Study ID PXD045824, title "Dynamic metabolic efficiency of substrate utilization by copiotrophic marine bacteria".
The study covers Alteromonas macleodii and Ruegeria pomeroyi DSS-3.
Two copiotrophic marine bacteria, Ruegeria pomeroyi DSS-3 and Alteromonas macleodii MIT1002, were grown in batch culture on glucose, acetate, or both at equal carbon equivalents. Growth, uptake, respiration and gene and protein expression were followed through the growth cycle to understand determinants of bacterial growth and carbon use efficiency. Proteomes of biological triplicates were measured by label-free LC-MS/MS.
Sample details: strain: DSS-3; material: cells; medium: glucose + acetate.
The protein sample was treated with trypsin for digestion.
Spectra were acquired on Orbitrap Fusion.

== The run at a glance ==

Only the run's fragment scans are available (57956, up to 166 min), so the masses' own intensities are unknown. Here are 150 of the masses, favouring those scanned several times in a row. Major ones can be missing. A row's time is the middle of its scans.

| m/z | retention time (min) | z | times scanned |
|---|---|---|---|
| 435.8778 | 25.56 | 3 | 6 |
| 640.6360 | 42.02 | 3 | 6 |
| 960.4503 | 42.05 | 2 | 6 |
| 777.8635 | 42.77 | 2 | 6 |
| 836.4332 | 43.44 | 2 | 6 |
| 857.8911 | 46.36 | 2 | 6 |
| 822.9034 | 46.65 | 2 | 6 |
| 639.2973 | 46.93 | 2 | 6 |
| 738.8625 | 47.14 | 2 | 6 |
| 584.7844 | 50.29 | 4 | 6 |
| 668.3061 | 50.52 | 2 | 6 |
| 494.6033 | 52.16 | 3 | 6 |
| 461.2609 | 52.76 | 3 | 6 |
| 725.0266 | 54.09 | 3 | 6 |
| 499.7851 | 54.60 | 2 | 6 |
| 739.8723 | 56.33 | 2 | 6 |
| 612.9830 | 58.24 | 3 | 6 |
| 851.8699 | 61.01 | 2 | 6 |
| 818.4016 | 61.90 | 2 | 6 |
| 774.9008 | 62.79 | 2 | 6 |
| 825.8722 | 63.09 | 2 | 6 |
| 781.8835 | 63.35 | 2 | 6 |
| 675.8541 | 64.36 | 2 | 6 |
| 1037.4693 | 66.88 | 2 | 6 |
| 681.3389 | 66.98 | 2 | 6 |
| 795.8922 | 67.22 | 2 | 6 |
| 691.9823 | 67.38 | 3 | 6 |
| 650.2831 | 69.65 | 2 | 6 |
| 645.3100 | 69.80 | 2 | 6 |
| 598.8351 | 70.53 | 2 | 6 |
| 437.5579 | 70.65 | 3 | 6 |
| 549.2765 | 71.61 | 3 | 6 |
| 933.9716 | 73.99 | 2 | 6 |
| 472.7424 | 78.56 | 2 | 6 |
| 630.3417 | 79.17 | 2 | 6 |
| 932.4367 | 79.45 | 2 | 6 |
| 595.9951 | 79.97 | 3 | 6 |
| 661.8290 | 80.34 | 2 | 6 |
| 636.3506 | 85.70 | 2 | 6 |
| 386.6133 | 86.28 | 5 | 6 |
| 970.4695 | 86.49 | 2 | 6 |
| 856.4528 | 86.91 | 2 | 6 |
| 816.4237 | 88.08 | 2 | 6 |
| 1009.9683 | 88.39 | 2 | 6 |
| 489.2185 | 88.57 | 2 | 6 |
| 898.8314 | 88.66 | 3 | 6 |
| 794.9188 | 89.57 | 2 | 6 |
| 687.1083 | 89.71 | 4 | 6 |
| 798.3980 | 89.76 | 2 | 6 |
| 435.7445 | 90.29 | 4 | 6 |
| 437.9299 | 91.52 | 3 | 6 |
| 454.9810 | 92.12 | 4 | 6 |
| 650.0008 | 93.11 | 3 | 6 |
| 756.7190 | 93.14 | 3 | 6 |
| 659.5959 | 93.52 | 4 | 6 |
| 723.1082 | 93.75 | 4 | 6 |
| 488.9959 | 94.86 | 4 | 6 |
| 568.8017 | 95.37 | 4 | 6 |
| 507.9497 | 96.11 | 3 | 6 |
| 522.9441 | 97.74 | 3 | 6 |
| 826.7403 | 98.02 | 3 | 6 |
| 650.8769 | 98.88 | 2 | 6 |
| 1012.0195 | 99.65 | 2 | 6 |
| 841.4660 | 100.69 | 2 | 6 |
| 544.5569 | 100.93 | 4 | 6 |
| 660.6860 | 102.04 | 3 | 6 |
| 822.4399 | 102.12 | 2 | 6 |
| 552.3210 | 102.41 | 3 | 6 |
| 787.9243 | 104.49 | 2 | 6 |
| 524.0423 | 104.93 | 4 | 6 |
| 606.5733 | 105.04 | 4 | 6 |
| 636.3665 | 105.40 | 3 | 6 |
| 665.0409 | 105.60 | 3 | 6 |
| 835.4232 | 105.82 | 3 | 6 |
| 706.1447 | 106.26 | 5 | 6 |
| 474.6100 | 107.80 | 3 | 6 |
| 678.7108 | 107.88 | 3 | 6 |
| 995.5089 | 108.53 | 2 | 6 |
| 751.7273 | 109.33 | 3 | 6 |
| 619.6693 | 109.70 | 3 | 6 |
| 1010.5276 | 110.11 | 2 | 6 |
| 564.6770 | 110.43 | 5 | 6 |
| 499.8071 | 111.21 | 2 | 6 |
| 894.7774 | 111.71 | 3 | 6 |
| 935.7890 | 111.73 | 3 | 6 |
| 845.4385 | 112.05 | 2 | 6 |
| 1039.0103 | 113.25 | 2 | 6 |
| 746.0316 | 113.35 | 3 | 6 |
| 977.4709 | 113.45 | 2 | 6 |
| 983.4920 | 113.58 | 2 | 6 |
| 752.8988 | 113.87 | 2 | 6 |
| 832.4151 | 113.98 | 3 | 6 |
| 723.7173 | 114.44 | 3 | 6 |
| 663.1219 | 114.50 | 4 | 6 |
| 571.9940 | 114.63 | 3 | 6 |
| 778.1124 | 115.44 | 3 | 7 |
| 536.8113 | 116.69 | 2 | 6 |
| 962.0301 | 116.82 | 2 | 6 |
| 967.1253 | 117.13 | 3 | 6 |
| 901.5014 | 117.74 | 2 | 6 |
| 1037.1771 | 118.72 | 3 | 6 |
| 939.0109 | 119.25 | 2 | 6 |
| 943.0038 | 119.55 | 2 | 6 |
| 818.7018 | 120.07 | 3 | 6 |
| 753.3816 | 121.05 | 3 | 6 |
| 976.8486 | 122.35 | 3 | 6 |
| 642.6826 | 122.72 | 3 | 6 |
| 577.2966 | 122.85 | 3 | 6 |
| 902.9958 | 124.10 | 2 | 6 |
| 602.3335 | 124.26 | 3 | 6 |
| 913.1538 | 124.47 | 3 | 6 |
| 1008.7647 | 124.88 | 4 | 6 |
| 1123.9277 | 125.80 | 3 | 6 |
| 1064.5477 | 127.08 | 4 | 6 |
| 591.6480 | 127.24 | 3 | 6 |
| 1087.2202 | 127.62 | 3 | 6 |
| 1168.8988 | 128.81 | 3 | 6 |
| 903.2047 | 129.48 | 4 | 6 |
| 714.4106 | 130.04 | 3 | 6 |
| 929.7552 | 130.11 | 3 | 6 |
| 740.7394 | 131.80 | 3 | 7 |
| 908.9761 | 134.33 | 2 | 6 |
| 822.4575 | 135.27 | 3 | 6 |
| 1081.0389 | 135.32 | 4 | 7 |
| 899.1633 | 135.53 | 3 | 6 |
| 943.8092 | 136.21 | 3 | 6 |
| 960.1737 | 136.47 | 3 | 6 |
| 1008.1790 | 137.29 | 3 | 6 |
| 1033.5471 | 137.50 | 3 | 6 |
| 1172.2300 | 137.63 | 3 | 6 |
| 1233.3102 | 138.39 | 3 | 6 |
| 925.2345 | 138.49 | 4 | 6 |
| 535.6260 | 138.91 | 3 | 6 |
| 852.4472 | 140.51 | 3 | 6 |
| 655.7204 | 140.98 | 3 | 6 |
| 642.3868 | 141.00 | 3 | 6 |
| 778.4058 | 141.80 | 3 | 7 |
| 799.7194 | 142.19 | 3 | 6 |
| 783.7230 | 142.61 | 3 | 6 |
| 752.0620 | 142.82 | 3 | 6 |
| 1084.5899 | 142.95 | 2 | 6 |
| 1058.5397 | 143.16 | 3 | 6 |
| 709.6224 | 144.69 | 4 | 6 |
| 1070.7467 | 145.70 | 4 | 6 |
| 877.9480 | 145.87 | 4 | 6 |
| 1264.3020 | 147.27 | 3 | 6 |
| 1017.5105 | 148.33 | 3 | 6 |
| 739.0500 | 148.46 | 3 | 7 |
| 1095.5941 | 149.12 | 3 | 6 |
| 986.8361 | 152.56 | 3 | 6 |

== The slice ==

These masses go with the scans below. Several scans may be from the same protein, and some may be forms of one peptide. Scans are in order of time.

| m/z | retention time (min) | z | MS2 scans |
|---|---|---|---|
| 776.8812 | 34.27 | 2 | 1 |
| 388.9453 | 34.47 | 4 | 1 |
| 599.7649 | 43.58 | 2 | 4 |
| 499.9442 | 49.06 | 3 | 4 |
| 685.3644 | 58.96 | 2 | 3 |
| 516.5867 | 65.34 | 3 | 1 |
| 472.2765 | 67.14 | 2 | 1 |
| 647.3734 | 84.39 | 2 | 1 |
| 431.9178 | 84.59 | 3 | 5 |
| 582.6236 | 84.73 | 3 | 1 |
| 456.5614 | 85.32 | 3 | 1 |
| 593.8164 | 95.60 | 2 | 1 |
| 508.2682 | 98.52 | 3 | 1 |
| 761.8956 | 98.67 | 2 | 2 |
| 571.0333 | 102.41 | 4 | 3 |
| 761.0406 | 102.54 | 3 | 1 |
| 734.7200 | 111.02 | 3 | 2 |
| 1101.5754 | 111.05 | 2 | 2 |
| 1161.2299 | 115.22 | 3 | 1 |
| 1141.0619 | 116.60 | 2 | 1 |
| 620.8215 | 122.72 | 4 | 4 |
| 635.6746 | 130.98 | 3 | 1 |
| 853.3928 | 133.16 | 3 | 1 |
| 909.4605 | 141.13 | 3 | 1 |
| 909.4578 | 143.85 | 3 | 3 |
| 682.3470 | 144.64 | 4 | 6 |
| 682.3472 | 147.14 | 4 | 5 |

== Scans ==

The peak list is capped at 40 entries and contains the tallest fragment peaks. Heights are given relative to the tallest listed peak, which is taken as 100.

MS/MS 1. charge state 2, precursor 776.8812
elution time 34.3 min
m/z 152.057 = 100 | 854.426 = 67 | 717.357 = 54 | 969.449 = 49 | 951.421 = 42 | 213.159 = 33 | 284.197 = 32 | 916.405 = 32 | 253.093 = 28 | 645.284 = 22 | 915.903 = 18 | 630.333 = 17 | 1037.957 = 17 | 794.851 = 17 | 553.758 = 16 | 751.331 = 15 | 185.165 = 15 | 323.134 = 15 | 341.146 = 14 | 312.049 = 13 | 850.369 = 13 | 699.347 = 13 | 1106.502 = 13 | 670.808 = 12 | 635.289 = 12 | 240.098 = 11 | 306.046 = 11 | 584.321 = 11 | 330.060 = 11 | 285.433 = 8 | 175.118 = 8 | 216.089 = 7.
Possible sequences: {"VLAYHDHSGAGAQAR": "very strong"}
Source protein: Ribosomal RNA small subunit methyltransferase I (rsmI, Q5LWE3)
Fragment ions:
175.118 → y_1
630.333 → y_7
717.357 → y_8
854.426 → y_9
969.449 → y_10
1106.502 → y_11
553.758 → y_11++
635.289 → y_12++
670.808 → y_13++
213.159 → b_2
284.197 → b_3
584.321 → b_5
699.347 → b_6
185.165 → a_2
253.093 → HD internal

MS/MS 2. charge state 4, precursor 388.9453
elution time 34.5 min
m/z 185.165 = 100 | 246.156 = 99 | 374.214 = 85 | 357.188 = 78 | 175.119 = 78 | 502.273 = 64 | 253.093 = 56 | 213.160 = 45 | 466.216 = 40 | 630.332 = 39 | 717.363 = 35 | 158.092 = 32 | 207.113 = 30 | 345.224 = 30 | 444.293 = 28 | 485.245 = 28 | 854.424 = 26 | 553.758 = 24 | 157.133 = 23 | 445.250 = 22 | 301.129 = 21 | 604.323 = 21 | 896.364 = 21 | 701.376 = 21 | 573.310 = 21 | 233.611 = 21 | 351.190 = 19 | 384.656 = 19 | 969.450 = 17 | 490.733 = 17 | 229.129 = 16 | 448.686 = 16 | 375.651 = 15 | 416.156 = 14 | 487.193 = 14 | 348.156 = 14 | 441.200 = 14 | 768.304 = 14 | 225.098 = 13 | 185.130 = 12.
The same neutral mass as scan 1, in a different charge state and at about the same time. Shared peaks include scan 1's b_2, y_1, y_7, y_8, y_9, y_10 and y_11++.
Possible sequences: {"VLAYHDHSGAGAQAR": "very strong"}
Source protein: Ribosomal RNA small subunit methyltransferase I (rsmI, Q5LWE3)
Fragment ions:
175.119 → y_1
246.156 → y_2
374.214 → y_3
445.250 → y_4
502.273 → y_5
573.310 → y_6
630.332 → y_7
717.363 → y_8
854.424 → y_9
969.450 → y_10
553.758 → y_11++
213.160 → b_2
490.733 → b_9++
158.092 → y_1-NH3
229.129 → y_2-NH3
357.188 → y_3-NH3
185.165 → a_2
157.133 → LA-CO internal
185.130 → LA internal
225.098 → HS internal
253.093 → HD internal
301.129 → YH internal
416.156 → YHD internal
487.193 → AYHD internal
Probably co-isolated: GRHDPC[+57.0215]VGIR (3+, m/z 389.53): y_3 345.224, b_3 351.190, y_4 444.293, b_4 466.216, y_5 604.323, y_6 701.376

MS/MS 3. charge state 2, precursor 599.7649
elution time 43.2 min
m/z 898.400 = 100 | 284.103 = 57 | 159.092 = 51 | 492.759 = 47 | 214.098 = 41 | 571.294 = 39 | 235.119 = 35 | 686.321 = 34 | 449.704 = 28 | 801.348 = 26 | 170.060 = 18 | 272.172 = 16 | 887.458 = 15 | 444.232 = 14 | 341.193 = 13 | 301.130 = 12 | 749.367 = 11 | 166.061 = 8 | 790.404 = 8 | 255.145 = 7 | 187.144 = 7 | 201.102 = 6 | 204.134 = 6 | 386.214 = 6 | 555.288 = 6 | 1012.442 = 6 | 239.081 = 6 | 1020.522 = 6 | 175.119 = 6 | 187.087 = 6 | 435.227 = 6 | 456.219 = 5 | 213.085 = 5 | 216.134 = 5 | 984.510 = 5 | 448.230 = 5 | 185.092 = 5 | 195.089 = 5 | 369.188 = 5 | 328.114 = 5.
Possible sequences: {"WNPDDGQNPR": "very strong"}
Source protein: Succinate dehydrogenase iron-sulfur subunit (sdhB, Q5LXE7)
Fragment ions:
175.119 → y_1
272.172 → y_2
386.214 → y_3
571.294 → y_5
686.321 → y_6
801.348 → y_7
898.400 → y_8
449.704 → y_8++
1012.442 → y_9
301.130 → b_2
255.145 → y_2-NH3
369.188 → y_3-NH3
284.103 → b_2-NH3
185.092 → PD-CO internal
213.085 → PD internal
328.114 → PDD internal
159.092 → imm. W
Probably co-isolated: SKPHVNIGTIGHVDHGK (3+, m/z 599.32): y_2 204.134, b_2 216.134, y_3 341.193, y_4 456.219, y_5 555.288, y_7 749.367, y_10 1020.522

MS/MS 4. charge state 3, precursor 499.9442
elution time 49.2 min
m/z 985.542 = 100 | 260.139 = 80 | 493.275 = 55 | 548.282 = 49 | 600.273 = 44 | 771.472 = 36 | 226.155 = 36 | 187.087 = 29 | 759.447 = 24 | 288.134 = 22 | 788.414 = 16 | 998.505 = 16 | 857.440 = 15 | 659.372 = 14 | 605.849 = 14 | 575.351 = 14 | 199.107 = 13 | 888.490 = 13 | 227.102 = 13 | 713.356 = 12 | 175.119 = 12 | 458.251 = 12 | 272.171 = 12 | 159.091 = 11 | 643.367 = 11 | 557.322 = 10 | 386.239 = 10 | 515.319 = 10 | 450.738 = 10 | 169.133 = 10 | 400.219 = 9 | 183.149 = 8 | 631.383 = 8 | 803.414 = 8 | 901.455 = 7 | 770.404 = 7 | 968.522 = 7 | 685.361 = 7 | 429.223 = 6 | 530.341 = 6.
Possible sequences: {"TWPKPEGATNLRK": "very strong"}
Source protein: Succinate dehydrogenase iron-sulfur subunit (sdhB, Q5LXE7)
Fragment ions:
530.341 → y_4
631.383 → y_5
759.447 → y_7
888.490 → y_8
985.542 → y_9
493.275 → y_9++
557.322 → y_10++
605.849 → y_11++
288.134 → b_2
968.522 → y_9-NH3
260.139 → a_2
199.107 → PE-CO internal
226.155 → PK internal
227.102 → PE internal
400.219 → ATNL internal
159.091 → imm. W

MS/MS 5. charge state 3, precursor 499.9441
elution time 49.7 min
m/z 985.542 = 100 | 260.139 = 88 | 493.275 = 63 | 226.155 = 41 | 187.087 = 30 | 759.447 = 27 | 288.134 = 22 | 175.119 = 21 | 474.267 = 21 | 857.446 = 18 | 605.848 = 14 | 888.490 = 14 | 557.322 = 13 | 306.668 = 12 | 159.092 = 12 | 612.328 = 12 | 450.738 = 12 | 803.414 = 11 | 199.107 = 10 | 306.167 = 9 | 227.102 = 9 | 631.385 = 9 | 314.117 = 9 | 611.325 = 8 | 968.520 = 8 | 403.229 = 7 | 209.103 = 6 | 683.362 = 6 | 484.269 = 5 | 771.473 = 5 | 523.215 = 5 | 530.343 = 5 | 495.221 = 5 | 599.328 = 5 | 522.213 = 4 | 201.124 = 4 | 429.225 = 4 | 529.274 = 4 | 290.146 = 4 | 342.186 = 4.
The same precursor as scan 4. The peaks in common include scan 4's y_4, y_5, y_7, y_8, y_9, y_9++, y_10++ and y_11++.
Possible sequences: {"TWPKPEGATNLRK": "very strong"}
Source protein: Succinate dehydrogenase iron-sulfur subunit (sdhB, Q5LXE7)
Fragment ions:
530.343 → y_4
631.385 → y_5
759.447 → y_7
888.490 → y_8
985.542 → y_9
493.275 → y_9++
557.322 → y_10++
605.848 → y_11++
288.134 → b_2
968.520 → y_9-NH3
484.269 → y_9-H2O++
260.139 → a_2
199.107 → PE-CO internal
226.155 → PK internal
227.102 → PE internal
159.092 → imm. W

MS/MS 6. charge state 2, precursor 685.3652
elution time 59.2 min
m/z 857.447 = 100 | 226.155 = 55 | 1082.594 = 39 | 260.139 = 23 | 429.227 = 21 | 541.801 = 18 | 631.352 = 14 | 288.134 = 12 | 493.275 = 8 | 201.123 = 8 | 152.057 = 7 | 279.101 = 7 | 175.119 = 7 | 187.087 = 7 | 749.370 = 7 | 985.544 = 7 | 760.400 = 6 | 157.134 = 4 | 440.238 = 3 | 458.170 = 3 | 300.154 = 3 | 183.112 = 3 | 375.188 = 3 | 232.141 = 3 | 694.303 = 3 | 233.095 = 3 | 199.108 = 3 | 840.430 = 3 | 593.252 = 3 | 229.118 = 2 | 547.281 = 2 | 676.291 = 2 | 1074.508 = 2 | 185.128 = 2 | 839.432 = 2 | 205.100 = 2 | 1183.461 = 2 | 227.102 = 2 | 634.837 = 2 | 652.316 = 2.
Relative to scan 5, the neutral mass is about 128.09 Da lighter. Recurring here: that scan's b_2. Moved by the same mass, divided by the ion's charge: that scan's y_7 to 631.352 (y_6 here), y_8 to 760.400 (y_7 here), y_9 to 857.447 (y_8 here), y_9++ to 429.227 (y_8++ here), y_10++ to 493.275 (y_9++ here).
Possible sequences: {"TWPKPEGATNLR": "very strong"}
Source protein: Succinate dehydrogenase iron-sulfur subunit (sdhB, Q5LXE7)
Fragment ions:
175.119 → y_1
631.352 → y_6
760.400 → y_7
857.447 → y_8
429.227 → y_8++
985.544 → y_9
493.275 → y_9++
1082.594 → y_10
541.801 → y_10++
634.837 → y_11++
288.134 → b_2
839.432 → y_8-H2O
260.139 → a_2
199.108 → PE-CO internal
226.155 → PK internal
227.102 → PE internal

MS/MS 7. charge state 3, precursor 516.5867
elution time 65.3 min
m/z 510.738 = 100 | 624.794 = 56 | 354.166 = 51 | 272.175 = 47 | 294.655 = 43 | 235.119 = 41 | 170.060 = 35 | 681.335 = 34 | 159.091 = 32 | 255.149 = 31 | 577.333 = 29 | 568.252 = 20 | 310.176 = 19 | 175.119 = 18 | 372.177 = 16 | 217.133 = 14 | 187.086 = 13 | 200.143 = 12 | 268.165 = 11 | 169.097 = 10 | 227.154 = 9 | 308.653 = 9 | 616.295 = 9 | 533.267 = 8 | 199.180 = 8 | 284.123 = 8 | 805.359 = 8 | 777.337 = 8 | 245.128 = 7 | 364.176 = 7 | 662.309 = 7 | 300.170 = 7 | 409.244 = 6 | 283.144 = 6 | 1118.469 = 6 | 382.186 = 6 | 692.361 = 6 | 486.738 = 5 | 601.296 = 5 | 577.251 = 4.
Possible sequences: {"WIIDSRDEATGER": "very strong"}
Source protein: Succinate dehydrogenase iron-sulfur subunit (sdhB, Q5LXE7)
Fragment ions:
175.119 → y_1
533.267 → y_5
662.309 → y_6
777.337 → y_7
510.738 → y_9++
568.252 → y_10++
624.794 → y_11++
681.335 → y_12++
300.170 → b_2
1118.469 → y_10-NH3
272.175 → a_2
159.091 → imm. W
Probably co-isolated: HPHPFLQDPAVYK (3+, m/z 516.94): b_2 235.119, y_2 310.176, b_3 372.177, y_3 409.244, y_5 577.333, b_5 616.295, y_6 692.361

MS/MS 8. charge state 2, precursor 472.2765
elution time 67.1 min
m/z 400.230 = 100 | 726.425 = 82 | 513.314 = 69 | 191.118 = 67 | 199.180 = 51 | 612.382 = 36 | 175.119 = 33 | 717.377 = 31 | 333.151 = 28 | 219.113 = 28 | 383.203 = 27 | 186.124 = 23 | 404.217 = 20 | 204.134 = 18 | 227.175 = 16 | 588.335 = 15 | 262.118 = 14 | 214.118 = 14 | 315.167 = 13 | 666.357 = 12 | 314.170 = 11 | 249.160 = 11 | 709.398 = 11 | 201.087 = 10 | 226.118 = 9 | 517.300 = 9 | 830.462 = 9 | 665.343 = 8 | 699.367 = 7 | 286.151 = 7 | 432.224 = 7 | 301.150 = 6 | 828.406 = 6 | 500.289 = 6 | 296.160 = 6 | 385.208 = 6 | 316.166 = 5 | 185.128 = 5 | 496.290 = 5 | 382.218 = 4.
Possible sequences: {"LLEALAEGK": "very strong"}
Source protein: Ribosomal RNA small subunit methyltransferase I (rsmI, Q5LWE3)
Fragment ions:
204.134 → y_2
404.217 → y_4
517.300 → y_5
588.335 → y_6
717.377 → y_7
830.462 → y_8
227.175 → b_2
186.124 → y_2-H2O
315.167 → y_3-H2O
699.367 → y_7-H2O
199.180 → a_2
296.160 → LEA-H2O internal
314.170 → LEA internal
385.208 → EALA internal
Probably co-isolated: AFNVIPQR (2+, m/z 472.77): y_1 175.119, b_2 219.113, y_3 400.230, b_4 432.224, y_4 513.314, y_5 612.382, y_6 726.425

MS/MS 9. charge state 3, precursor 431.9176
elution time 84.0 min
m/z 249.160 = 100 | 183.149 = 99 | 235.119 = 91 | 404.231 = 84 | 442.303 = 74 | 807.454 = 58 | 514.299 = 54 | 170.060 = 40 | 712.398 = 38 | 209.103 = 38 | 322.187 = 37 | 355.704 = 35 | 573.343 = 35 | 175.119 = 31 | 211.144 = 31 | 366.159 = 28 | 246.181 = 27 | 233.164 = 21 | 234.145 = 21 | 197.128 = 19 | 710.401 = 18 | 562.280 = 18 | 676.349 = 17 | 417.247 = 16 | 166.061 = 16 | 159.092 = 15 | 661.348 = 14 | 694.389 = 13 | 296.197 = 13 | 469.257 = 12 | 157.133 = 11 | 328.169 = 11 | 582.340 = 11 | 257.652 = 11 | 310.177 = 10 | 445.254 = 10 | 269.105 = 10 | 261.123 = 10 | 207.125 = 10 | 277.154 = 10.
Possible sequences: {"IYPLPHMPVVK": "very strong"}
Source protein: Succinate dehydrogenase iron-sulfur subunit (sdhB, Q5LXE7)
Fragment ions:
246.181 → y_2
442.303 → y_4
573.343 → y_5
710.401 → y_6
355.704 → y_6++
807.454 → y_7
404.231 → y_7++
277.154 → b_2
249.160 → a_2
296.197 → PVV internal
328.169 → MPV internal
366.159 → PHM internal
445.254 → PLPH internal
562.280 → PHMPV internal
661.348 → PHMPVV internal
Probably co-isolated: FIAHLPTPLER (3+, m/z 431.92): y_1 175.119, y_3 417.247, b_4 469.257, y_4 514.299, b_5 582.340, y_6 712.398

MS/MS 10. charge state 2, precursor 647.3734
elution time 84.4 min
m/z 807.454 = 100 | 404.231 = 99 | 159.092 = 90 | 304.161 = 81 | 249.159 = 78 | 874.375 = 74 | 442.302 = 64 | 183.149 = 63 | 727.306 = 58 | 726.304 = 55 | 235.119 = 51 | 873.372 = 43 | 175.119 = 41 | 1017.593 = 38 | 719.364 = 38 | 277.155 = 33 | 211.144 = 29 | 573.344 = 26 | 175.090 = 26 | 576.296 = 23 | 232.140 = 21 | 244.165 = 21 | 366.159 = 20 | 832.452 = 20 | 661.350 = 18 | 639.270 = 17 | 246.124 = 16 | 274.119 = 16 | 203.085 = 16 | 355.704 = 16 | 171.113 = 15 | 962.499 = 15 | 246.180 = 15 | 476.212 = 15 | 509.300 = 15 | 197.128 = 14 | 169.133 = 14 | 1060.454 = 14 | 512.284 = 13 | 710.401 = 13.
The same neutral mass as scan 9, at another charge and at about the same time. Shared peaks include scan 9's b_2, y_2, y_4, y_5, y_6, y_6++, y_7 and y_7++.
Possible sequences: {"IYPLPHMPVVK": "very strong"}
Source protein: Succinate dehydrogenase iron-sulfur subunit (sdhB, Q5LXE7)
Fragment ions:
246.180 → y_2
442.302 → y_4
573.344 → y_5
710.401 → y_6
355.704 → y_6++
807.454 → y_7
404.231 → y_7++
1017.593 → y_9
509.300 → y_9++
277.155 → b_2
249.159 → a_2
366.159 → PHM internal
576.296 → PLPHM internal
661.350 → PHMPVV internal

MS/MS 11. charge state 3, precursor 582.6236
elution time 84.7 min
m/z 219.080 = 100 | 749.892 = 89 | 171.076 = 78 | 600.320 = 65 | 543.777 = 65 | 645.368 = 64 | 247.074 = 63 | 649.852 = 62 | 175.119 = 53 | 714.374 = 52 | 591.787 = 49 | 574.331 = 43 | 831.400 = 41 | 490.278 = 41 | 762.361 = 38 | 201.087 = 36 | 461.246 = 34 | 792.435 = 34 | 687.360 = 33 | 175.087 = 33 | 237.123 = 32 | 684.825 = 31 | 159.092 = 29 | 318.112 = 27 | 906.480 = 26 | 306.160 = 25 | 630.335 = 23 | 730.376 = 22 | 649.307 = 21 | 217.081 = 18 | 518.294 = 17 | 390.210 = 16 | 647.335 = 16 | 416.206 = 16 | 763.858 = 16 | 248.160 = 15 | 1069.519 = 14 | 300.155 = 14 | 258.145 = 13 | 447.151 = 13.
Possible sequences: {"DMAEVLGGERPAALC[+57.0215]R picked at isotope +1": "very strong"}
Source protein: Ribosomal RNA small subunit methyltransferase I (rsmI, Q5LWE3)
Fragment ions:
175.119 → y_1
687.360 → y_6
543.777 → y_10++
600.320 → y_11++
649.852 → y_12++
714.374 → y_13++
749.892 → y_14++
247.074 → b_2
318.112 → b_3
447.151 → b_4
649.307 → b_13++
1069.519 → y_10-NH3
219.080 → a_2
201.087 → AE internal
300.155 → AEV internal

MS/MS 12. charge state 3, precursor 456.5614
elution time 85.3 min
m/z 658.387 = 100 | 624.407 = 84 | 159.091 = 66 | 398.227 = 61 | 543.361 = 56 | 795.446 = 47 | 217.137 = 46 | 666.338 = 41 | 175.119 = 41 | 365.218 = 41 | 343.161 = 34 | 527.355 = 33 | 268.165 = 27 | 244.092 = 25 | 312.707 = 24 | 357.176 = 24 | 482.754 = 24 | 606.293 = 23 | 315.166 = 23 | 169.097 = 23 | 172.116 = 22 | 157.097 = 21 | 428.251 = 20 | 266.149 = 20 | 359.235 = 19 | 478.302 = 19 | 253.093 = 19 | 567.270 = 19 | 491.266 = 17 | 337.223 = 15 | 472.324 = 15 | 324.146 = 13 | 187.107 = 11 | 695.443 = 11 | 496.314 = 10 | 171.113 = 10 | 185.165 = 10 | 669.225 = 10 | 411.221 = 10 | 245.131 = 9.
Possible sequences: {"GVDDWHDAIALR": "very strong"}
Source protein: Precorrin-6A synthase [deacetylating] (cobF, Q5LPH4)
Fragment ions:
175.119 → y_1
472.324 → y_4
543.361 → y_5
658.387 → y_6
795.446 → y_7
398.227 → y_7++
491.266 → y_8++
606.293 → y_10++
157.097 → b_2
482.754 → y_8-NH3++
253.093 → HD internal
324.146 → WH internal
159.091 → imm. W
Probably co-isolated: IGADVITAPPAVIK (3+, m/z 455.61): b_2 171.113, b_4 357.176, y_5 527.355, y_6 624.407, y_7 695.443

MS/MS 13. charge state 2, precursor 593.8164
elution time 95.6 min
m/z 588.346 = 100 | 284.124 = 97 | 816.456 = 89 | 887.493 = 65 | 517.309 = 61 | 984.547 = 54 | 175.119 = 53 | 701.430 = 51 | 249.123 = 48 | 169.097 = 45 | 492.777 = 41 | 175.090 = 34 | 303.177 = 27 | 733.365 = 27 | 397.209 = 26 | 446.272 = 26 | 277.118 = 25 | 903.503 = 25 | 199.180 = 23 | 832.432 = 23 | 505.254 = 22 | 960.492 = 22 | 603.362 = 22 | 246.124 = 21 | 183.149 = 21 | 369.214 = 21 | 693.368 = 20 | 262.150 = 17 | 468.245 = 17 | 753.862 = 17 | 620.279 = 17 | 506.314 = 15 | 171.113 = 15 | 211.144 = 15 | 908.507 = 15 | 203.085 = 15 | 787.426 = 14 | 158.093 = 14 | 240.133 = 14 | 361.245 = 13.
Possible sequences: {"MAPADLAAALSR": "very strong"}
Source protein: Enoyl-CoA hydratase/isomerase family protein (SPO0666, Q5LVN4)
Fragment ions:
175.119 → y_1
262.150 → y_2
446.272 → y_4
517.309 → y_5
588.346 → y_6
701.430 → y_7
816.456 → y_8
887.493 → y_9
984.547 → y_10
492.777 → y_10++
203.085 → b_2
158.093 → y_1-NH3
175.090 → a_2
169.097 → AP internal
240.133 → APA internal
284.124 → PAD internal
397.209 → PADL internal
468.245 → PADLA internal

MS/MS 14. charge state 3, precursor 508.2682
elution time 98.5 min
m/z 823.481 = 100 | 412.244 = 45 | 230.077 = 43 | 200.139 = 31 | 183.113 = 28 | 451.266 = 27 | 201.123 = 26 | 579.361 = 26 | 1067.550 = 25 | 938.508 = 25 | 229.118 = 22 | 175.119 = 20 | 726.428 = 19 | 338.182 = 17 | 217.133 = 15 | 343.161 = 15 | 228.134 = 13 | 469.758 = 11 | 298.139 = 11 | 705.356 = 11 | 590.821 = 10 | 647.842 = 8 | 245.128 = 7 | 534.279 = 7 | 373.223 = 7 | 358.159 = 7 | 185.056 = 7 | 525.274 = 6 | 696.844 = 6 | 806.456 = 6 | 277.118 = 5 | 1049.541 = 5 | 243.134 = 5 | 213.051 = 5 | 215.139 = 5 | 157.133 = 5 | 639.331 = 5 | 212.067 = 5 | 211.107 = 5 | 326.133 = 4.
Possible sequences: {"LDNLEDPFKLYR": "very strong"}
Source protein: Succinate dehydrogenase iron-sulfur subunit (sdhB, Q5LXE7)
Fragment ions:
175.119 → y_1
338.182 → y_2
451.266 → y_3
579.361 → y_4
726.428 → y_5
823.481 → y_6
412.244 → y_6++
938.508 → y_7
469.758 → y_7++
1067.550 → y_8
534.279 → y_8++
590.821 → y_9++
647.842 → y_10++
705.356 → y_11++
229.118 → b_2
343.161 → b_3
806.456 → y_6-NH3
1049.541 → y_8-H2O
525.274 → y_8-H2O++
639.331 → y_10-NH3++
696.844 → y_11-NH3++
211.107 → b_2-H2O
326.133 → b_3-NH3
201.123 → a_2
200.139 → NL-CO internal
215.139 → LE-CO internal
217.133 → PF-CO internal
228.134 → NL internal
230.077 → DN internal
243.134 → LE internal
245.128 → PF internal
358.159 → LED internal
373.223 → PFK internal

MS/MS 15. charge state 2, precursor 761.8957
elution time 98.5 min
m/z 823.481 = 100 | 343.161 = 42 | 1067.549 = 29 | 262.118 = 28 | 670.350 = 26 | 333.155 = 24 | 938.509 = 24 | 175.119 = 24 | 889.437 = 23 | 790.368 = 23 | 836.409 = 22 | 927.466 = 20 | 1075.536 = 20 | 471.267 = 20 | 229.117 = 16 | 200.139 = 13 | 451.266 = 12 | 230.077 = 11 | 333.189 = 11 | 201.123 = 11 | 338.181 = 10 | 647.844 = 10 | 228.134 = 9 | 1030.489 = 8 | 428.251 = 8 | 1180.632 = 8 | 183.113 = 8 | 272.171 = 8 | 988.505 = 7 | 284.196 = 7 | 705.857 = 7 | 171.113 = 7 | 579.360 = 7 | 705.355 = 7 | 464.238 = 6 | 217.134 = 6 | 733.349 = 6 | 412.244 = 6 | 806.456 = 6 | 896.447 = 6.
Same neutral mass as scan 14, in a different charge state and at about the same time. Recurring here: that scan's y_3, y_4, y_6, y_6++, y_7, y_8, y_10++ and y_11++.
Possible sequences: {"LDNLEDPFKLYR": "very strong"}
Source protein: Succinate dehydrogenase iron-sulfur subunit (sdhB, Q5LXE7)
Fragment ions:
175.119 → y_1
338.181 → y_2
451.266 → y_3
579.360 → y_4
823.481 → y_6
412.244 → y_6++
938.509 → y_7
1067.549 → y_8
1180.632 → y_9
647.844 → y_10++
705.355 → y_11++
229.117 → b_2
343.161 → b_3
806.456 → y_6-NH3
201.123 → a_2
200.139 → NL-CO internal
228.134 → NL internal
230.077 → DN internal
705.857 → y_11++ 13C
Probably co-isolated: DRLGIDPEKYNVNGGSIAIGHPFGMTGAR (4+, m/z 761.38): b_6 670.350, y_8 836.409, b_8 896.447, y_10 1030.489

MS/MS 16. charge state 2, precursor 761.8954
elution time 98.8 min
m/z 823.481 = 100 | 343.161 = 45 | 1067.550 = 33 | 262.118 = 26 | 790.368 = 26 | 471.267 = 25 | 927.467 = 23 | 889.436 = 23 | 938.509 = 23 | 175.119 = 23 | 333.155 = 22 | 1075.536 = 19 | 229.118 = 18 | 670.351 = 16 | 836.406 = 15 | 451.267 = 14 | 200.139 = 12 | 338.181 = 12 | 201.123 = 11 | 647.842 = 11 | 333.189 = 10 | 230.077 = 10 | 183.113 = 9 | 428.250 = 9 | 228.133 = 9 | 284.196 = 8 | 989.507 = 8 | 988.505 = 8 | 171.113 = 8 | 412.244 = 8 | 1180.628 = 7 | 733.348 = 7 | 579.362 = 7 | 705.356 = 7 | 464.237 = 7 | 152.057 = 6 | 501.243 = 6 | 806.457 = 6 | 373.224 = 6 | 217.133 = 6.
The same precursor as scan 15 and at about the same time. Shared peaks include scan 15's y_4, y_6, y_6++, y_7, y_8, y_9, y_10++ and y_11++.
Possible sequences: {"LDNLEDPFKLYR": "very strong"}
Source protein: Succinate dehydrogenase iron-sulfur subunit (sdhB, Q5LXE7)
Fragment ions:
175.119 → y_1
338.181 → y_2
451.267 → y_3
579.362 → y_4
823.481 → y_6
412.244 → y_6++
938.509 → y_7
1067.550 → y_8
1180.628 → y_9
647.842 → y_10++
705.356 → y_11++
229.118 → b_2
343.161 → b_3
806.457 → y_6-NH3
201.123 → a_2
200.139 → NL-CO internal
228.133 → NL internal
230.077 → DN internal
373.224 → PFK internal

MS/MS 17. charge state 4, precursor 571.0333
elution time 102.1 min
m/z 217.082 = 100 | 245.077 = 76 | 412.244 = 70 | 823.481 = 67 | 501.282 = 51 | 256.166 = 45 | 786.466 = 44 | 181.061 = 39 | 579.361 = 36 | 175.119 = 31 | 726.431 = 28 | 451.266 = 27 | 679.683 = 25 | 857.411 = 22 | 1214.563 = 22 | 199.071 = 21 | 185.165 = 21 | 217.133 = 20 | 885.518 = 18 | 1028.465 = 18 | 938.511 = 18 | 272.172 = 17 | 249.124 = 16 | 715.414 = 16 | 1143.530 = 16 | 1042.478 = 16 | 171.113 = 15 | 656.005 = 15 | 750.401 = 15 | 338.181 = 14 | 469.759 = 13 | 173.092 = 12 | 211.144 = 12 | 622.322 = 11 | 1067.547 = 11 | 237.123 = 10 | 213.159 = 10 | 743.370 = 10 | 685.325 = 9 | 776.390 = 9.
Against scan 14, the neutral mass is about 758.32 Da heavier. Recurring here: scan 14's y_3, y_4, y_5, y_6, y_6++, y_7, y_7++ and y_8.
Possible sequences: {"DEATGERLDNLEDPFKLYR": "very strong"}
Source protein: Succinate dehydrogenase iron-sulfur subunit (sdhB, Q5LXE7)
Fragment ions:
175.119 → y_1
338.181 → y_2
451.266 → y_3
579.361 → y_4
726.431 → y_5
823.481 → y_6
412.244 → y_6++
938.511 → y_7
469.759 → y_7++
1067.547 → y_8
622.322 → y_15+++
656.005 → y_16+++
679.683 → y_17+++
245.077 → b_2
1214.563 → b_11
217.082 → a_2
173.092 → AT internal
Probably co-isolated: AALVATLPWAK (2+, m/z 570.84): b_3 256.166, y_4 501.282, y_6 715.414, y_8 885.518

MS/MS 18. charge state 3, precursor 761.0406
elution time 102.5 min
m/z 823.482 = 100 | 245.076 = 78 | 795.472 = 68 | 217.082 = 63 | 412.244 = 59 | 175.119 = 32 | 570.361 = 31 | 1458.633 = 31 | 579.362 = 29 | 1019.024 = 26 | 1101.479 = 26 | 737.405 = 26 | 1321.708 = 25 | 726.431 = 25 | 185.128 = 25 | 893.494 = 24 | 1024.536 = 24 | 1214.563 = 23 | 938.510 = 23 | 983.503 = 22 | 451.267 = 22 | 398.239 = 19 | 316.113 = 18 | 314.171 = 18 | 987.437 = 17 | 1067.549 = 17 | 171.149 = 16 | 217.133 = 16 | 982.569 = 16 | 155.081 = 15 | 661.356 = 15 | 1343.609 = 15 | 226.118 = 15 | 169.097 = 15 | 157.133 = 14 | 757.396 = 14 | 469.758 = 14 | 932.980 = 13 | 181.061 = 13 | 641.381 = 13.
Same neutral mass as scan 17, at another charge and at about the same time. Recurring here: scan 17's y_3, y_4, y_5, y_6, y_6++, y_7, y_7++ and y_8.
Possible sequences: {"DEATGERLDNLEDPFKLYR": "very strong"}
Source protein: Succinate dehydrogenase iron-sulfur subunit (sdhB, Q5LXE7)
Fragment ions:
175.119 → y_1
451.267 → y_3
579.362 → y_4
726.431 → y_5
823.482 → y_6
412.244 → y_6++
938.510 → y_7
469.758 → y_7++
1067.549 → y_8
932.980 → y_15++
983.503 → y_16++
1019.024 → y_17++
245.076 → b_2
316.113 → b_3
987.437 → b_9
1101.479 → b_10
1214.563 → b_11
1343.609 → b_12
1458.633 → b_13
217.082 → a_2

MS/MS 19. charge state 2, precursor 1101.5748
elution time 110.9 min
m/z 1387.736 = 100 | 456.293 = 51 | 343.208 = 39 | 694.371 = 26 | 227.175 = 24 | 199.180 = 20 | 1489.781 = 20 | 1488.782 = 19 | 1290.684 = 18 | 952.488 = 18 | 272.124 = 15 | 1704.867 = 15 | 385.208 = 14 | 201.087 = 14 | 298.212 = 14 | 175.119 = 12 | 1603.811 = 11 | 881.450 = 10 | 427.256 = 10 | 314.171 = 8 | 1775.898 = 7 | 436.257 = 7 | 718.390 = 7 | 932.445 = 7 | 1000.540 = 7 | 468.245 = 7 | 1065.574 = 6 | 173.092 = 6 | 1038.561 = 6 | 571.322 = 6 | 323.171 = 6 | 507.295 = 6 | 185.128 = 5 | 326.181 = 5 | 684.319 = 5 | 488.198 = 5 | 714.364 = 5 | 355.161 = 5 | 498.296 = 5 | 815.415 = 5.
Possible sequences: {"IIAEATDTPPQIAYFDIPAR": "very strong"}
Source protein: Precorrin-6A synthase [deacetylating] (cobF, Q5LPH4)
Fragment ions:
175.119 → y_1
343.208 → y_3
456.293 → y_4
571.322 → y_5
718.390 → y_6
881.450 → y_7
952.488 → y_8
1065.574 → y_9
1290.684 → y_11
1387.736 → y_12
694.371 → y_12++
1488.782 → y_13
1603.811 → y_14
1704.867 → y_15
1775.898 → y_16
227.175 → b_2
298.212 → b_3
427.256 → b_4
498.296 → b_5
714.364 → b_7
815.415 → b_8
326.181 → y_3-NH3
199.180 → a_2
173.092 → AT internal
185.128 → IA internal
201.087 → AE internal
272.124 → AEA internal
314.171 → IAE internal
323.171 → PPQ internal
385.208 → IAEA internal
436.257 → PPQI internal
507.295 → PPQIA internal
1489.781 → y_13 13C

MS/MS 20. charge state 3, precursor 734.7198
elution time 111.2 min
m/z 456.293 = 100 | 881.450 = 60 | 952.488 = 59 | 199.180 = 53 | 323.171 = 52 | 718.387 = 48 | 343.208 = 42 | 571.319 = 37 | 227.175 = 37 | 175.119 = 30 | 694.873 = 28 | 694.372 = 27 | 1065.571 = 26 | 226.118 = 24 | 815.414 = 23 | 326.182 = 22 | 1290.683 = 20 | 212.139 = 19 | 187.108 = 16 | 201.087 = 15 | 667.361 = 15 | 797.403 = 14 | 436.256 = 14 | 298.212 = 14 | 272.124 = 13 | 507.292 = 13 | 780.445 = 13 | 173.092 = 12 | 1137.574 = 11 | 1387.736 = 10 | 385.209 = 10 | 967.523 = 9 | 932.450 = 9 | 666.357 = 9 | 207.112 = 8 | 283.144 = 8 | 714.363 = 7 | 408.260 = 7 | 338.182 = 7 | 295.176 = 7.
The same neutral mass as scan 19, at another charge and at about the same time. Shared peaks include scan 19's y_5, y_6, y_7, y_8, y_9, y_11, y_12 and y_12++.
Possible sequences: {"IIAEATDTPPQIAYFDIPAR": "very strong"}
Source protein: Precorrin-6A synthase [deacetylating] (cobF, Q5LPH4)
Fragment ions:
175.119 → y_1
343.208 → y_3
456.293 → y_4
571.319 → y_5
718.387 → y_6
881.450 → y_7
952.488 → y_8
1065.571 → y_9
1290.683 → y_11
1387.736 → y_12
694.372 → y_12++
227.175 → b_2
298.212 → b_3
714.363 → b_7
815.414 → b_8
1137.574 → b_11
326.182 → y_3-NH3
797.403 → b_8-H2O
199.180 → a_2
173.092 → AT internal
201.087 → AE internal
226.118 → PQ internal
272.124 → AEA internal
323.171 → PPQ internal
385.209 → IAEA internal
436.256 → PPQI internal
507.292 → PPQIA internal
694.873 → y_12++ 13C

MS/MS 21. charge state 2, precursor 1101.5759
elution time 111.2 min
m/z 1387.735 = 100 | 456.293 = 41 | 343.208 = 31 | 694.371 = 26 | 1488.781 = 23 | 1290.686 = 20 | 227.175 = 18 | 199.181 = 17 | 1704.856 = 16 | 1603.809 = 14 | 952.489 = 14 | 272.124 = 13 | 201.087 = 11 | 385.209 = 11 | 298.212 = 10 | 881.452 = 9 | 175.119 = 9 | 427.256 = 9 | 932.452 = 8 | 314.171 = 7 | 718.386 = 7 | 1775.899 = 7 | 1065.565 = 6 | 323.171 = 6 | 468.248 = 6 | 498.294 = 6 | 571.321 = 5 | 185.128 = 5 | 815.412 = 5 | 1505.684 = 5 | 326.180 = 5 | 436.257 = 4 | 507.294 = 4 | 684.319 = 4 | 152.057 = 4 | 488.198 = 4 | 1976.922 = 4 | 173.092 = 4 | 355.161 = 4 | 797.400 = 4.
The same neutral mass as scan 20, at another charge and at about the same time. Shared peaks include scan 20's y_5, y_6, y_7, y_8, y_9, y_11, y_12 and y_12++.
Possible sequences: {"IIAEATDTPPQIAYFDIPAR": "very strong"}
Source protein: Precorrin-6A synthase [deacetylating] (cobF, Q5LPH4)
Fragment ions:
175.119 → y_1
343.208 → y_3
456.293 → y_4
571.321 → y_5
718.386 → y_6
881.452 → y_7
952.489 → y_8
1065.565 → y_9
1290.686 → y_11
1387.735 → y_12
694.371 → y_12++
1488.781 → y_13
1603.809 → y_14
1704.856 → y_15
1775.899 → y_16
227.175 → b_2
298.212 → b_3
427.256 → b_4
498.294 → b_5
815.412 → b_8
326.180 → y_3-NH3
797.400 → b_8-H2O
199.181 → a_2
173.092 → AT internal
185.128 → IA internal
201.087 → AE internal
272.124 → AEA internal
314.171 → IAE internal
323.171 → PPQ internal
385.209 → IAEA internal
436.257 → PPQI internal
507.294 → PPQIA internal

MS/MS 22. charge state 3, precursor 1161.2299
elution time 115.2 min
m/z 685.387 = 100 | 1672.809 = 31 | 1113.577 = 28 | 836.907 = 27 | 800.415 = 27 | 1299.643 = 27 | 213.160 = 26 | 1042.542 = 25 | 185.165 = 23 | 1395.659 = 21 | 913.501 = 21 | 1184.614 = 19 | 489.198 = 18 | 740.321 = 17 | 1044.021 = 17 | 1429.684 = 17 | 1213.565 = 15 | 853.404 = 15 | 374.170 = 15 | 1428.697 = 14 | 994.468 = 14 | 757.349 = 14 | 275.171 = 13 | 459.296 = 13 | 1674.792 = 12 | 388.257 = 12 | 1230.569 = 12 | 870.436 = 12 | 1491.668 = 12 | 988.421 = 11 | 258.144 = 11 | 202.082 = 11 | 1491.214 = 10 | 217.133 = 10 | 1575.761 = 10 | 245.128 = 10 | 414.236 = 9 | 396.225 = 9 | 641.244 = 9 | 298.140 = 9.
Possible sequences: unknown

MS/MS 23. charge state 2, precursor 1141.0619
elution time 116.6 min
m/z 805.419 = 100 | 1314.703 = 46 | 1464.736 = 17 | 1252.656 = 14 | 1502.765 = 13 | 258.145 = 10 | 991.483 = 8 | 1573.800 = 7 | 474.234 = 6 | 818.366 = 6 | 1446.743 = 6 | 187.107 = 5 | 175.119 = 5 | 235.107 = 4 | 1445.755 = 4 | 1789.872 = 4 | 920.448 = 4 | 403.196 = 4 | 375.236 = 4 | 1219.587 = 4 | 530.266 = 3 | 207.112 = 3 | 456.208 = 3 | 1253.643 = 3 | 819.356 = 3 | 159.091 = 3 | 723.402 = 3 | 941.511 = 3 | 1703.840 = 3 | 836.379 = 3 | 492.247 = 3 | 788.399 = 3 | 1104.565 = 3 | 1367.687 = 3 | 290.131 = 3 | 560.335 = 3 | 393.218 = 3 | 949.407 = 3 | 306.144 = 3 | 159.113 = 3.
Possible sequences: {"SVAYASEAGMPLIADPGFELSR": "very strong"}
Source protein: Ribosomal RNA small subunit methyltransferase I (rsmI, Q5LWE3)
Fragment ions:
175.119 → y_1
375.236 → y_3
805.419 → y_7
920.448 → y_8
991.483 → y_9
1104.565 → y_10
1314.703 → y_12
1445.755 → y_13
1502.765 → y_14
1573.800 → y_15
1789.872 → y_17
187.107 → b_2
258.145 → b_3
492.247 → b_5
836.379 → b_9
788.399 → y_7-NH3
403.196 → b_4-H2O
474.234 → b_5-H2O
818.366 → b_9-H2O
949.407 → b_10-H2O
159.113 → a_2
207.112 → AY-CO internal
235.107 → AY internal
306.144 → AYA internal
Probably co-isolated: WMAGASTNPDPDVFAYAAATVK (2+, m/z 1142.04): y_7 723.402, y_9 941.511, y_12 1252.656, y_13 1367.687, y_14 1464.736

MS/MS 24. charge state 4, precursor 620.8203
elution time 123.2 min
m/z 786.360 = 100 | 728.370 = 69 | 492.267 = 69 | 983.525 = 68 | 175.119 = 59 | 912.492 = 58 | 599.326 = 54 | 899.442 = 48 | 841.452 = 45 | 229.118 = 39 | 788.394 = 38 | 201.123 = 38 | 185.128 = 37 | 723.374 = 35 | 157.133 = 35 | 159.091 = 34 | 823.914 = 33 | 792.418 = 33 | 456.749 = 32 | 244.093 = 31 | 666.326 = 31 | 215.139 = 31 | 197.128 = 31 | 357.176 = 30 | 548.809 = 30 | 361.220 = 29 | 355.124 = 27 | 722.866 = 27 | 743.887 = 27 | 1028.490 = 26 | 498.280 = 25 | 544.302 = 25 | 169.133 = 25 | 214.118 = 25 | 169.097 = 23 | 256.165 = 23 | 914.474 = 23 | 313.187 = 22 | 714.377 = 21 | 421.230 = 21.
Possible sequences: {"SGPVKDSDIEQDLLAALETHSVR": "very strong"}
Source protein: Ribosomal RNA small subunit methyltransferase I (rsmI, Q5LWE3)
Fragment ions:
175.119 → y_1
361.220 → y_3
498.280 → y_4
599.326 → y_5
728.370 → y_6
841.452 → y_7
421.230 → y_7++
912.492 → y_8
456.749 → y_8++
983.525 → y_9
492.267 → y_9++
548.809 → y_10++
786.360 → b_8
899.442 → b_9
1028.490 → b_10
214.118 → a_3
157.133 → LA-CO internal
169.133 → PV-CO internal
185.128 → LA internal
197.128 → PV internal
201.123 → DI-CO internal
229.118 → DI internal
244.093 → QD internal
256.165 → LAA internal
357.176 → QDL internal

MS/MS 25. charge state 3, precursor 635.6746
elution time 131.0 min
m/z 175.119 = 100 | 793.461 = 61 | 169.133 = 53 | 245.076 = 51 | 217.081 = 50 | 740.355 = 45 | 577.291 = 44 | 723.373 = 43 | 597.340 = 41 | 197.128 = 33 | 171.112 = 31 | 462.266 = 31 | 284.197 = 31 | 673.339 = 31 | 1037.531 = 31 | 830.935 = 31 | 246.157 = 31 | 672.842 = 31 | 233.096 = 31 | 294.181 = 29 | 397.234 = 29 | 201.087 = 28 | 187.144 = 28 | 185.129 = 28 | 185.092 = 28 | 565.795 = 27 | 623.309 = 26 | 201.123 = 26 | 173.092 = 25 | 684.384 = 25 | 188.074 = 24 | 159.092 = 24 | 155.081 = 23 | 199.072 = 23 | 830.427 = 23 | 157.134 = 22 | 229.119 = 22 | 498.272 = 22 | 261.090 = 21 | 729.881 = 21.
Possible sequences: {"VALLIWGDPSLYDSSLR": "strong"}
Source protein: Precorrin-6A synthase [deacetylating] (cobF, Q5LPH4)
Fragment ions:
175.119 → y_1
462.266 → y_4
577.291 → y_5
740.355 → y_6
1037.531 → y_9
171.112 → b_2
284.197 → b_3
159.092 → imm. W

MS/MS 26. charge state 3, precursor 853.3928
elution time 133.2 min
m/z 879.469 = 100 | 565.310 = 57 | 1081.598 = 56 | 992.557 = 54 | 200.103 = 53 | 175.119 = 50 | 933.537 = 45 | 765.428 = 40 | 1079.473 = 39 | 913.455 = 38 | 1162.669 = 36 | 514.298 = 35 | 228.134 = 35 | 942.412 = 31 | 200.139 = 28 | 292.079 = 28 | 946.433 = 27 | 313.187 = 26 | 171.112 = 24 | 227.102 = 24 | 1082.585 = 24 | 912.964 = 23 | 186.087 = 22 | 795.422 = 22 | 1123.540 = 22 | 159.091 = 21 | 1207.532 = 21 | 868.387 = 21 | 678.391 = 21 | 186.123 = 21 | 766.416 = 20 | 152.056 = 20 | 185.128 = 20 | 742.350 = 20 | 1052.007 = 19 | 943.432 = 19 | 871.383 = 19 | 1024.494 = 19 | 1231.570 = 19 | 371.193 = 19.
Possible sequences: none found

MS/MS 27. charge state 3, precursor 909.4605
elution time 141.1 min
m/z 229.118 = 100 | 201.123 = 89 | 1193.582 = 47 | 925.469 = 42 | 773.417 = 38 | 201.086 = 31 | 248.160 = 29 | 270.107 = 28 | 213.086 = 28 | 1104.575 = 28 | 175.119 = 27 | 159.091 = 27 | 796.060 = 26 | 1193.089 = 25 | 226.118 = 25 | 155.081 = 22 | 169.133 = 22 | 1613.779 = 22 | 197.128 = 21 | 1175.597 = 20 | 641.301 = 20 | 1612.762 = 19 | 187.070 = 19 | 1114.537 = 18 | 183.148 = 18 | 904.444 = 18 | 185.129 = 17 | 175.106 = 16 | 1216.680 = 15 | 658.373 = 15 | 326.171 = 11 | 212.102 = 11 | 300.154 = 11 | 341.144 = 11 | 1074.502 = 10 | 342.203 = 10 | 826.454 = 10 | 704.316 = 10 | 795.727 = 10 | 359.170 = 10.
Possible sequences: {"DLIPDLTHFYAQHASIMPWLETK": "strong"}
Source protein: Succinate dehydrogenase iron-sulfur subunit (sdhB, Q5LXE7)
Fragment ions:
248.160 → y_2
773.417 → y_6
904.444 → y_7
1104.575 → y_9
1175.597 → y_10
1193.089 → y_20++
795.727 → y_20+++
229.118 → b_2
342.203 → b_3
201.123 → a_2
326.171 → IPD internal
159.091 → imm. W
796.060 → y_20+++ 13C
1193.582 → y_20++ 13C

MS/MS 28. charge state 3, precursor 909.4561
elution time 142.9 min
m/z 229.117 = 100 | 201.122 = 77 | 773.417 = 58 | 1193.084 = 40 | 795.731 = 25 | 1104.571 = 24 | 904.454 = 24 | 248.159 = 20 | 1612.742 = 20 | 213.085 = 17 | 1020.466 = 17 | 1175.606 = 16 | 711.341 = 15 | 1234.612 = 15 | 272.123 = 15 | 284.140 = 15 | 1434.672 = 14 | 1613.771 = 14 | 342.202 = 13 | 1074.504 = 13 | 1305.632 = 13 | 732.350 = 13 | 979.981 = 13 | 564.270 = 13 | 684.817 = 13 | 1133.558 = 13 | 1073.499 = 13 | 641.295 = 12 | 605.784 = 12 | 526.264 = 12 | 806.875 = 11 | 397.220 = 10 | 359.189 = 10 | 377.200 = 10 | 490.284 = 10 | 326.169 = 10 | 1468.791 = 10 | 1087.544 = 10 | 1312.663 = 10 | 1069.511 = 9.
The same precursor as scan 27, but 2 min later. The peaks in common include that scan's b_2, b_3, y_2, y_6, y_7, y_9, y_10 and y_20++.
Possible sequences: {"DLIPDLTHFYAQHASIMPWLETK": "very strong"}
Source protein: Succinate dehydrogenase iron-sulfur subunit (sdhB, Q5LXE7)
Fragment ions:
248.159 → y_2
377.200 → y_3
490.284 → y_4
773.417 → y_6
904.454 → y_7
1104.571 → y_9
1175.606 → y_10
1312.663 → y_11
979.981 → y_16++
1193.084 → y_20++
229.117 → b_2
342.202 → b_3
359.189 → y_3-H2O
1087.544 → y_9-NH3
201.122 → a_2
213.085 → PD internal
284.140 → PW internal
326.169 → IPD internal
397.220 → PWL internal
526.264 → PWLE internal
711.341 → PDLTHF internal
Probably co-isolated: DGVLEATLDAMEALGASR (2+, m/z 909.94): b_3 272.123, y_10 1020.466, y_11 1133.558, y_13 1305.632

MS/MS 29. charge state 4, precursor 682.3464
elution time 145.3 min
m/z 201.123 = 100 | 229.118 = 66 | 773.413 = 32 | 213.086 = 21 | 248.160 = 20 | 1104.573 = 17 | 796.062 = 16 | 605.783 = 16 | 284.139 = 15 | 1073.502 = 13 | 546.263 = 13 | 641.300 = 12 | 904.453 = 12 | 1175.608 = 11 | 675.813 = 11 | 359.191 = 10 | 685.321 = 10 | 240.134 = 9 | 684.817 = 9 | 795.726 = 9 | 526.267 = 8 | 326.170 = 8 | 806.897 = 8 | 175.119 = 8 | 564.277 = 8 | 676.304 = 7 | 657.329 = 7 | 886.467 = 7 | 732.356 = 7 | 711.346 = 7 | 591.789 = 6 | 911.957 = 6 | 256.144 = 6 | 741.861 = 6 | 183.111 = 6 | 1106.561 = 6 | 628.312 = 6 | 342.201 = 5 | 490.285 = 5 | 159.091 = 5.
Same neutral mass as scan 27, in a different charge state, but 4 min later. Shared peaks include that scan's b_2, b_3, y_2, y_6, y_7, y_9, y_10 and y_20+++.
Possible sequences: {"DLIPDLTHFYAQHASIMPWLETK": "strong"}
Source protein: Succinate dehydrogenase iron-sulfur subunit (sdhB, Q5LXE7)
Fragment ions:
248.160 → y_2
490.285 → y_4
773.413 → y_6
904.453 → y_7
1104.573 → y_9
1175.608 → y_10
795.726 → y_20+++
229.118 → b_2
342.201 → b_3
911.957 → b_16++
359.191 → y_3-H2O
201.123 → a_2
213.086 → PD internal
256.144 → PW-CO internal
284.139 → PW internal
326.170 → IPD internal
526.267 → PWLE internal
564.277 → PDLTH internal
711.346 → PDLTHF internal
159.091 → imm. W
796.062 → y_20+++ 13C

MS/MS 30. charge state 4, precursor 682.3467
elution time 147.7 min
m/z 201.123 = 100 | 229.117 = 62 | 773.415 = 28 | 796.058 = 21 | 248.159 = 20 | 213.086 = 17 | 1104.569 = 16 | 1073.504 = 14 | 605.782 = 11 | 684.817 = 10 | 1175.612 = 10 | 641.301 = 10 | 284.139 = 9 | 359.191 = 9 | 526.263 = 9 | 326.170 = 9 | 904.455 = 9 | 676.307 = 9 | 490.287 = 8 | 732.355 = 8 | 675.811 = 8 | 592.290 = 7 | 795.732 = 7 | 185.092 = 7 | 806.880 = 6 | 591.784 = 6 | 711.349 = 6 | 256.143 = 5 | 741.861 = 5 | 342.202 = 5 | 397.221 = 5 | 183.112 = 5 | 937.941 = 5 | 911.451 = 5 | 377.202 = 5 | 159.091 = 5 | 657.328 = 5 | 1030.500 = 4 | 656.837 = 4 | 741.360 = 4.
The same precursor as scan 29, but 2 min later. Shared peaks include scan 29's b_3, y_2, y_4, y_6, y_7, y_9, y_10 and y_20+++.
Possible sequences: {"DLIPDLTHFYAQHASIMPWLETK": "very strong"}
Source protein: Succinate dehydrogenase iron-sulfur subunit (sdhB, Q5LXE7)
Fragment ions:
248.159 → y_2
377.202 → y_3
490.287 → y_4
773.415 → y_6
904.455 → y_7
1104.569 → y_9
1175.612 → y_10
656.837 → y_11++
911.451 → y_15++
1030.500 → y_17++
795.732 → y_20+++
229.117 → b_2
342.202 → b_3
359.191 → y_3-H2O
201.123 → a_2
185.092 → PD-CO internal
213.086 → PD internal
256.143 → PW-CO internal
284.139 → PW internal
326.170 → IPD internal
397.221 → PWL internal
526.263 → PWLE internal
159.091 → imm. W

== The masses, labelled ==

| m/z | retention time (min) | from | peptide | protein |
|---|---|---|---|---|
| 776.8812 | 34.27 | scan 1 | VLAYHDHSGAGAQAR | rsmI |
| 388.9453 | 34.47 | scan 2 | VLAYHDHSGAGAQAR | rsmI |
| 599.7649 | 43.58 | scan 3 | WNPDDGQNPR | sdhB |
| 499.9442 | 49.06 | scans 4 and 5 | TWPKPEGATNLRK | sdhB |
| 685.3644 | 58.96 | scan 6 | TWPKPEGATNLR | sdhB |
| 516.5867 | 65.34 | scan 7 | WIIDSRDEATGER | sdhB |
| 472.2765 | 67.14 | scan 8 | LLEALAEGK | rsmI |
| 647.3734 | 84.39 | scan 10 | IYPLPHMPVVK | sdhB |
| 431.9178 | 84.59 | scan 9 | IYPLPHMPVVK | sdhB |
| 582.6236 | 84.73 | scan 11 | DMAEVLGGERPAALC[+57.0215]R picked at isotope +1 | rsmI |
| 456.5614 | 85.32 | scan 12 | GVDDWHDAIALR | cobF |
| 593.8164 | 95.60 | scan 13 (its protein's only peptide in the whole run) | MAPADLAAALSR | Enoyl-CoA hydratase/isomerase family protein (Q5LVN4) (rests on one peptide) |
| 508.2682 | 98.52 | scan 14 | LDNLEDPFKLYR | sdhB |
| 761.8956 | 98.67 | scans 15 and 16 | LDNLEDPFKLYR | sdhB |
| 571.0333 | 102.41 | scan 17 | DEATGERLDNLEDPFKLYR | sdhB |
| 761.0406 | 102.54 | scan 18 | DEATGERLDNLEDPFKLYR | sdhB |
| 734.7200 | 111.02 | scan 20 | IIAEATDTPPQIAYFDIPAR | cobF |
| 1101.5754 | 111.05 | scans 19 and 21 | IIAEATDTPPQIAYFDIPAR | cobF |
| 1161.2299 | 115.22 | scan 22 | unknown | - |
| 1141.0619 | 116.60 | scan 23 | SVAYASEAGMPLIADPGFELSR | rsmI |
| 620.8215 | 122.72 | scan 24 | SGPVKDSDIEQDLLAALETHSVR | rsmI |
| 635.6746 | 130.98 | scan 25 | VALLIWGDPSLYDSSLR | cobF |
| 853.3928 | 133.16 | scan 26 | unknown | - |
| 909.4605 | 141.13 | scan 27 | DLIPDLTHFYAQHASIMPWLETK | sdhB |
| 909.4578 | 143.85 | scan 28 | DLIPDLTHFYAQHASIMPWLETK | sdhB |
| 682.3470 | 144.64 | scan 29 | DLIPDLTHFYAQHASIMPWLETK | sdhB |
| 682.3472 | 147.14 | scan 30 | DLIPDLTHFYAQHASIMPWLETK | sdhB |

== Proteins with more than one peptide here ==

- Scans 1, 2, 8, 11, 23 and 24: 5 peptides of Ribosomal RNA small subunit methyltransferase I (rsmI, Q5LWE3). These scans cover residues 63-108, 182-197 and 236-258 of its 285 residues.
- Scans 3, 4, 5, 6, 7, 9, 10, 14, 15, 16, 17, 18, 27, 28, 29 and 30: 8 peptides of Succinate dehydrogenase iron-sulfur subunit (sdhB, Q5LXE7). These scans cover residues 17-29, 35-44, 113-146 and 202-226 of its 259 residues.
- Scans 12, 19, 20, 21 and 25: 3 peptides of Precorrin-6A synthase [deacetylating] (cobF, Q5LPH4). These scans cover residues 50-69, 78-89 and 103-119 of its 247 residues.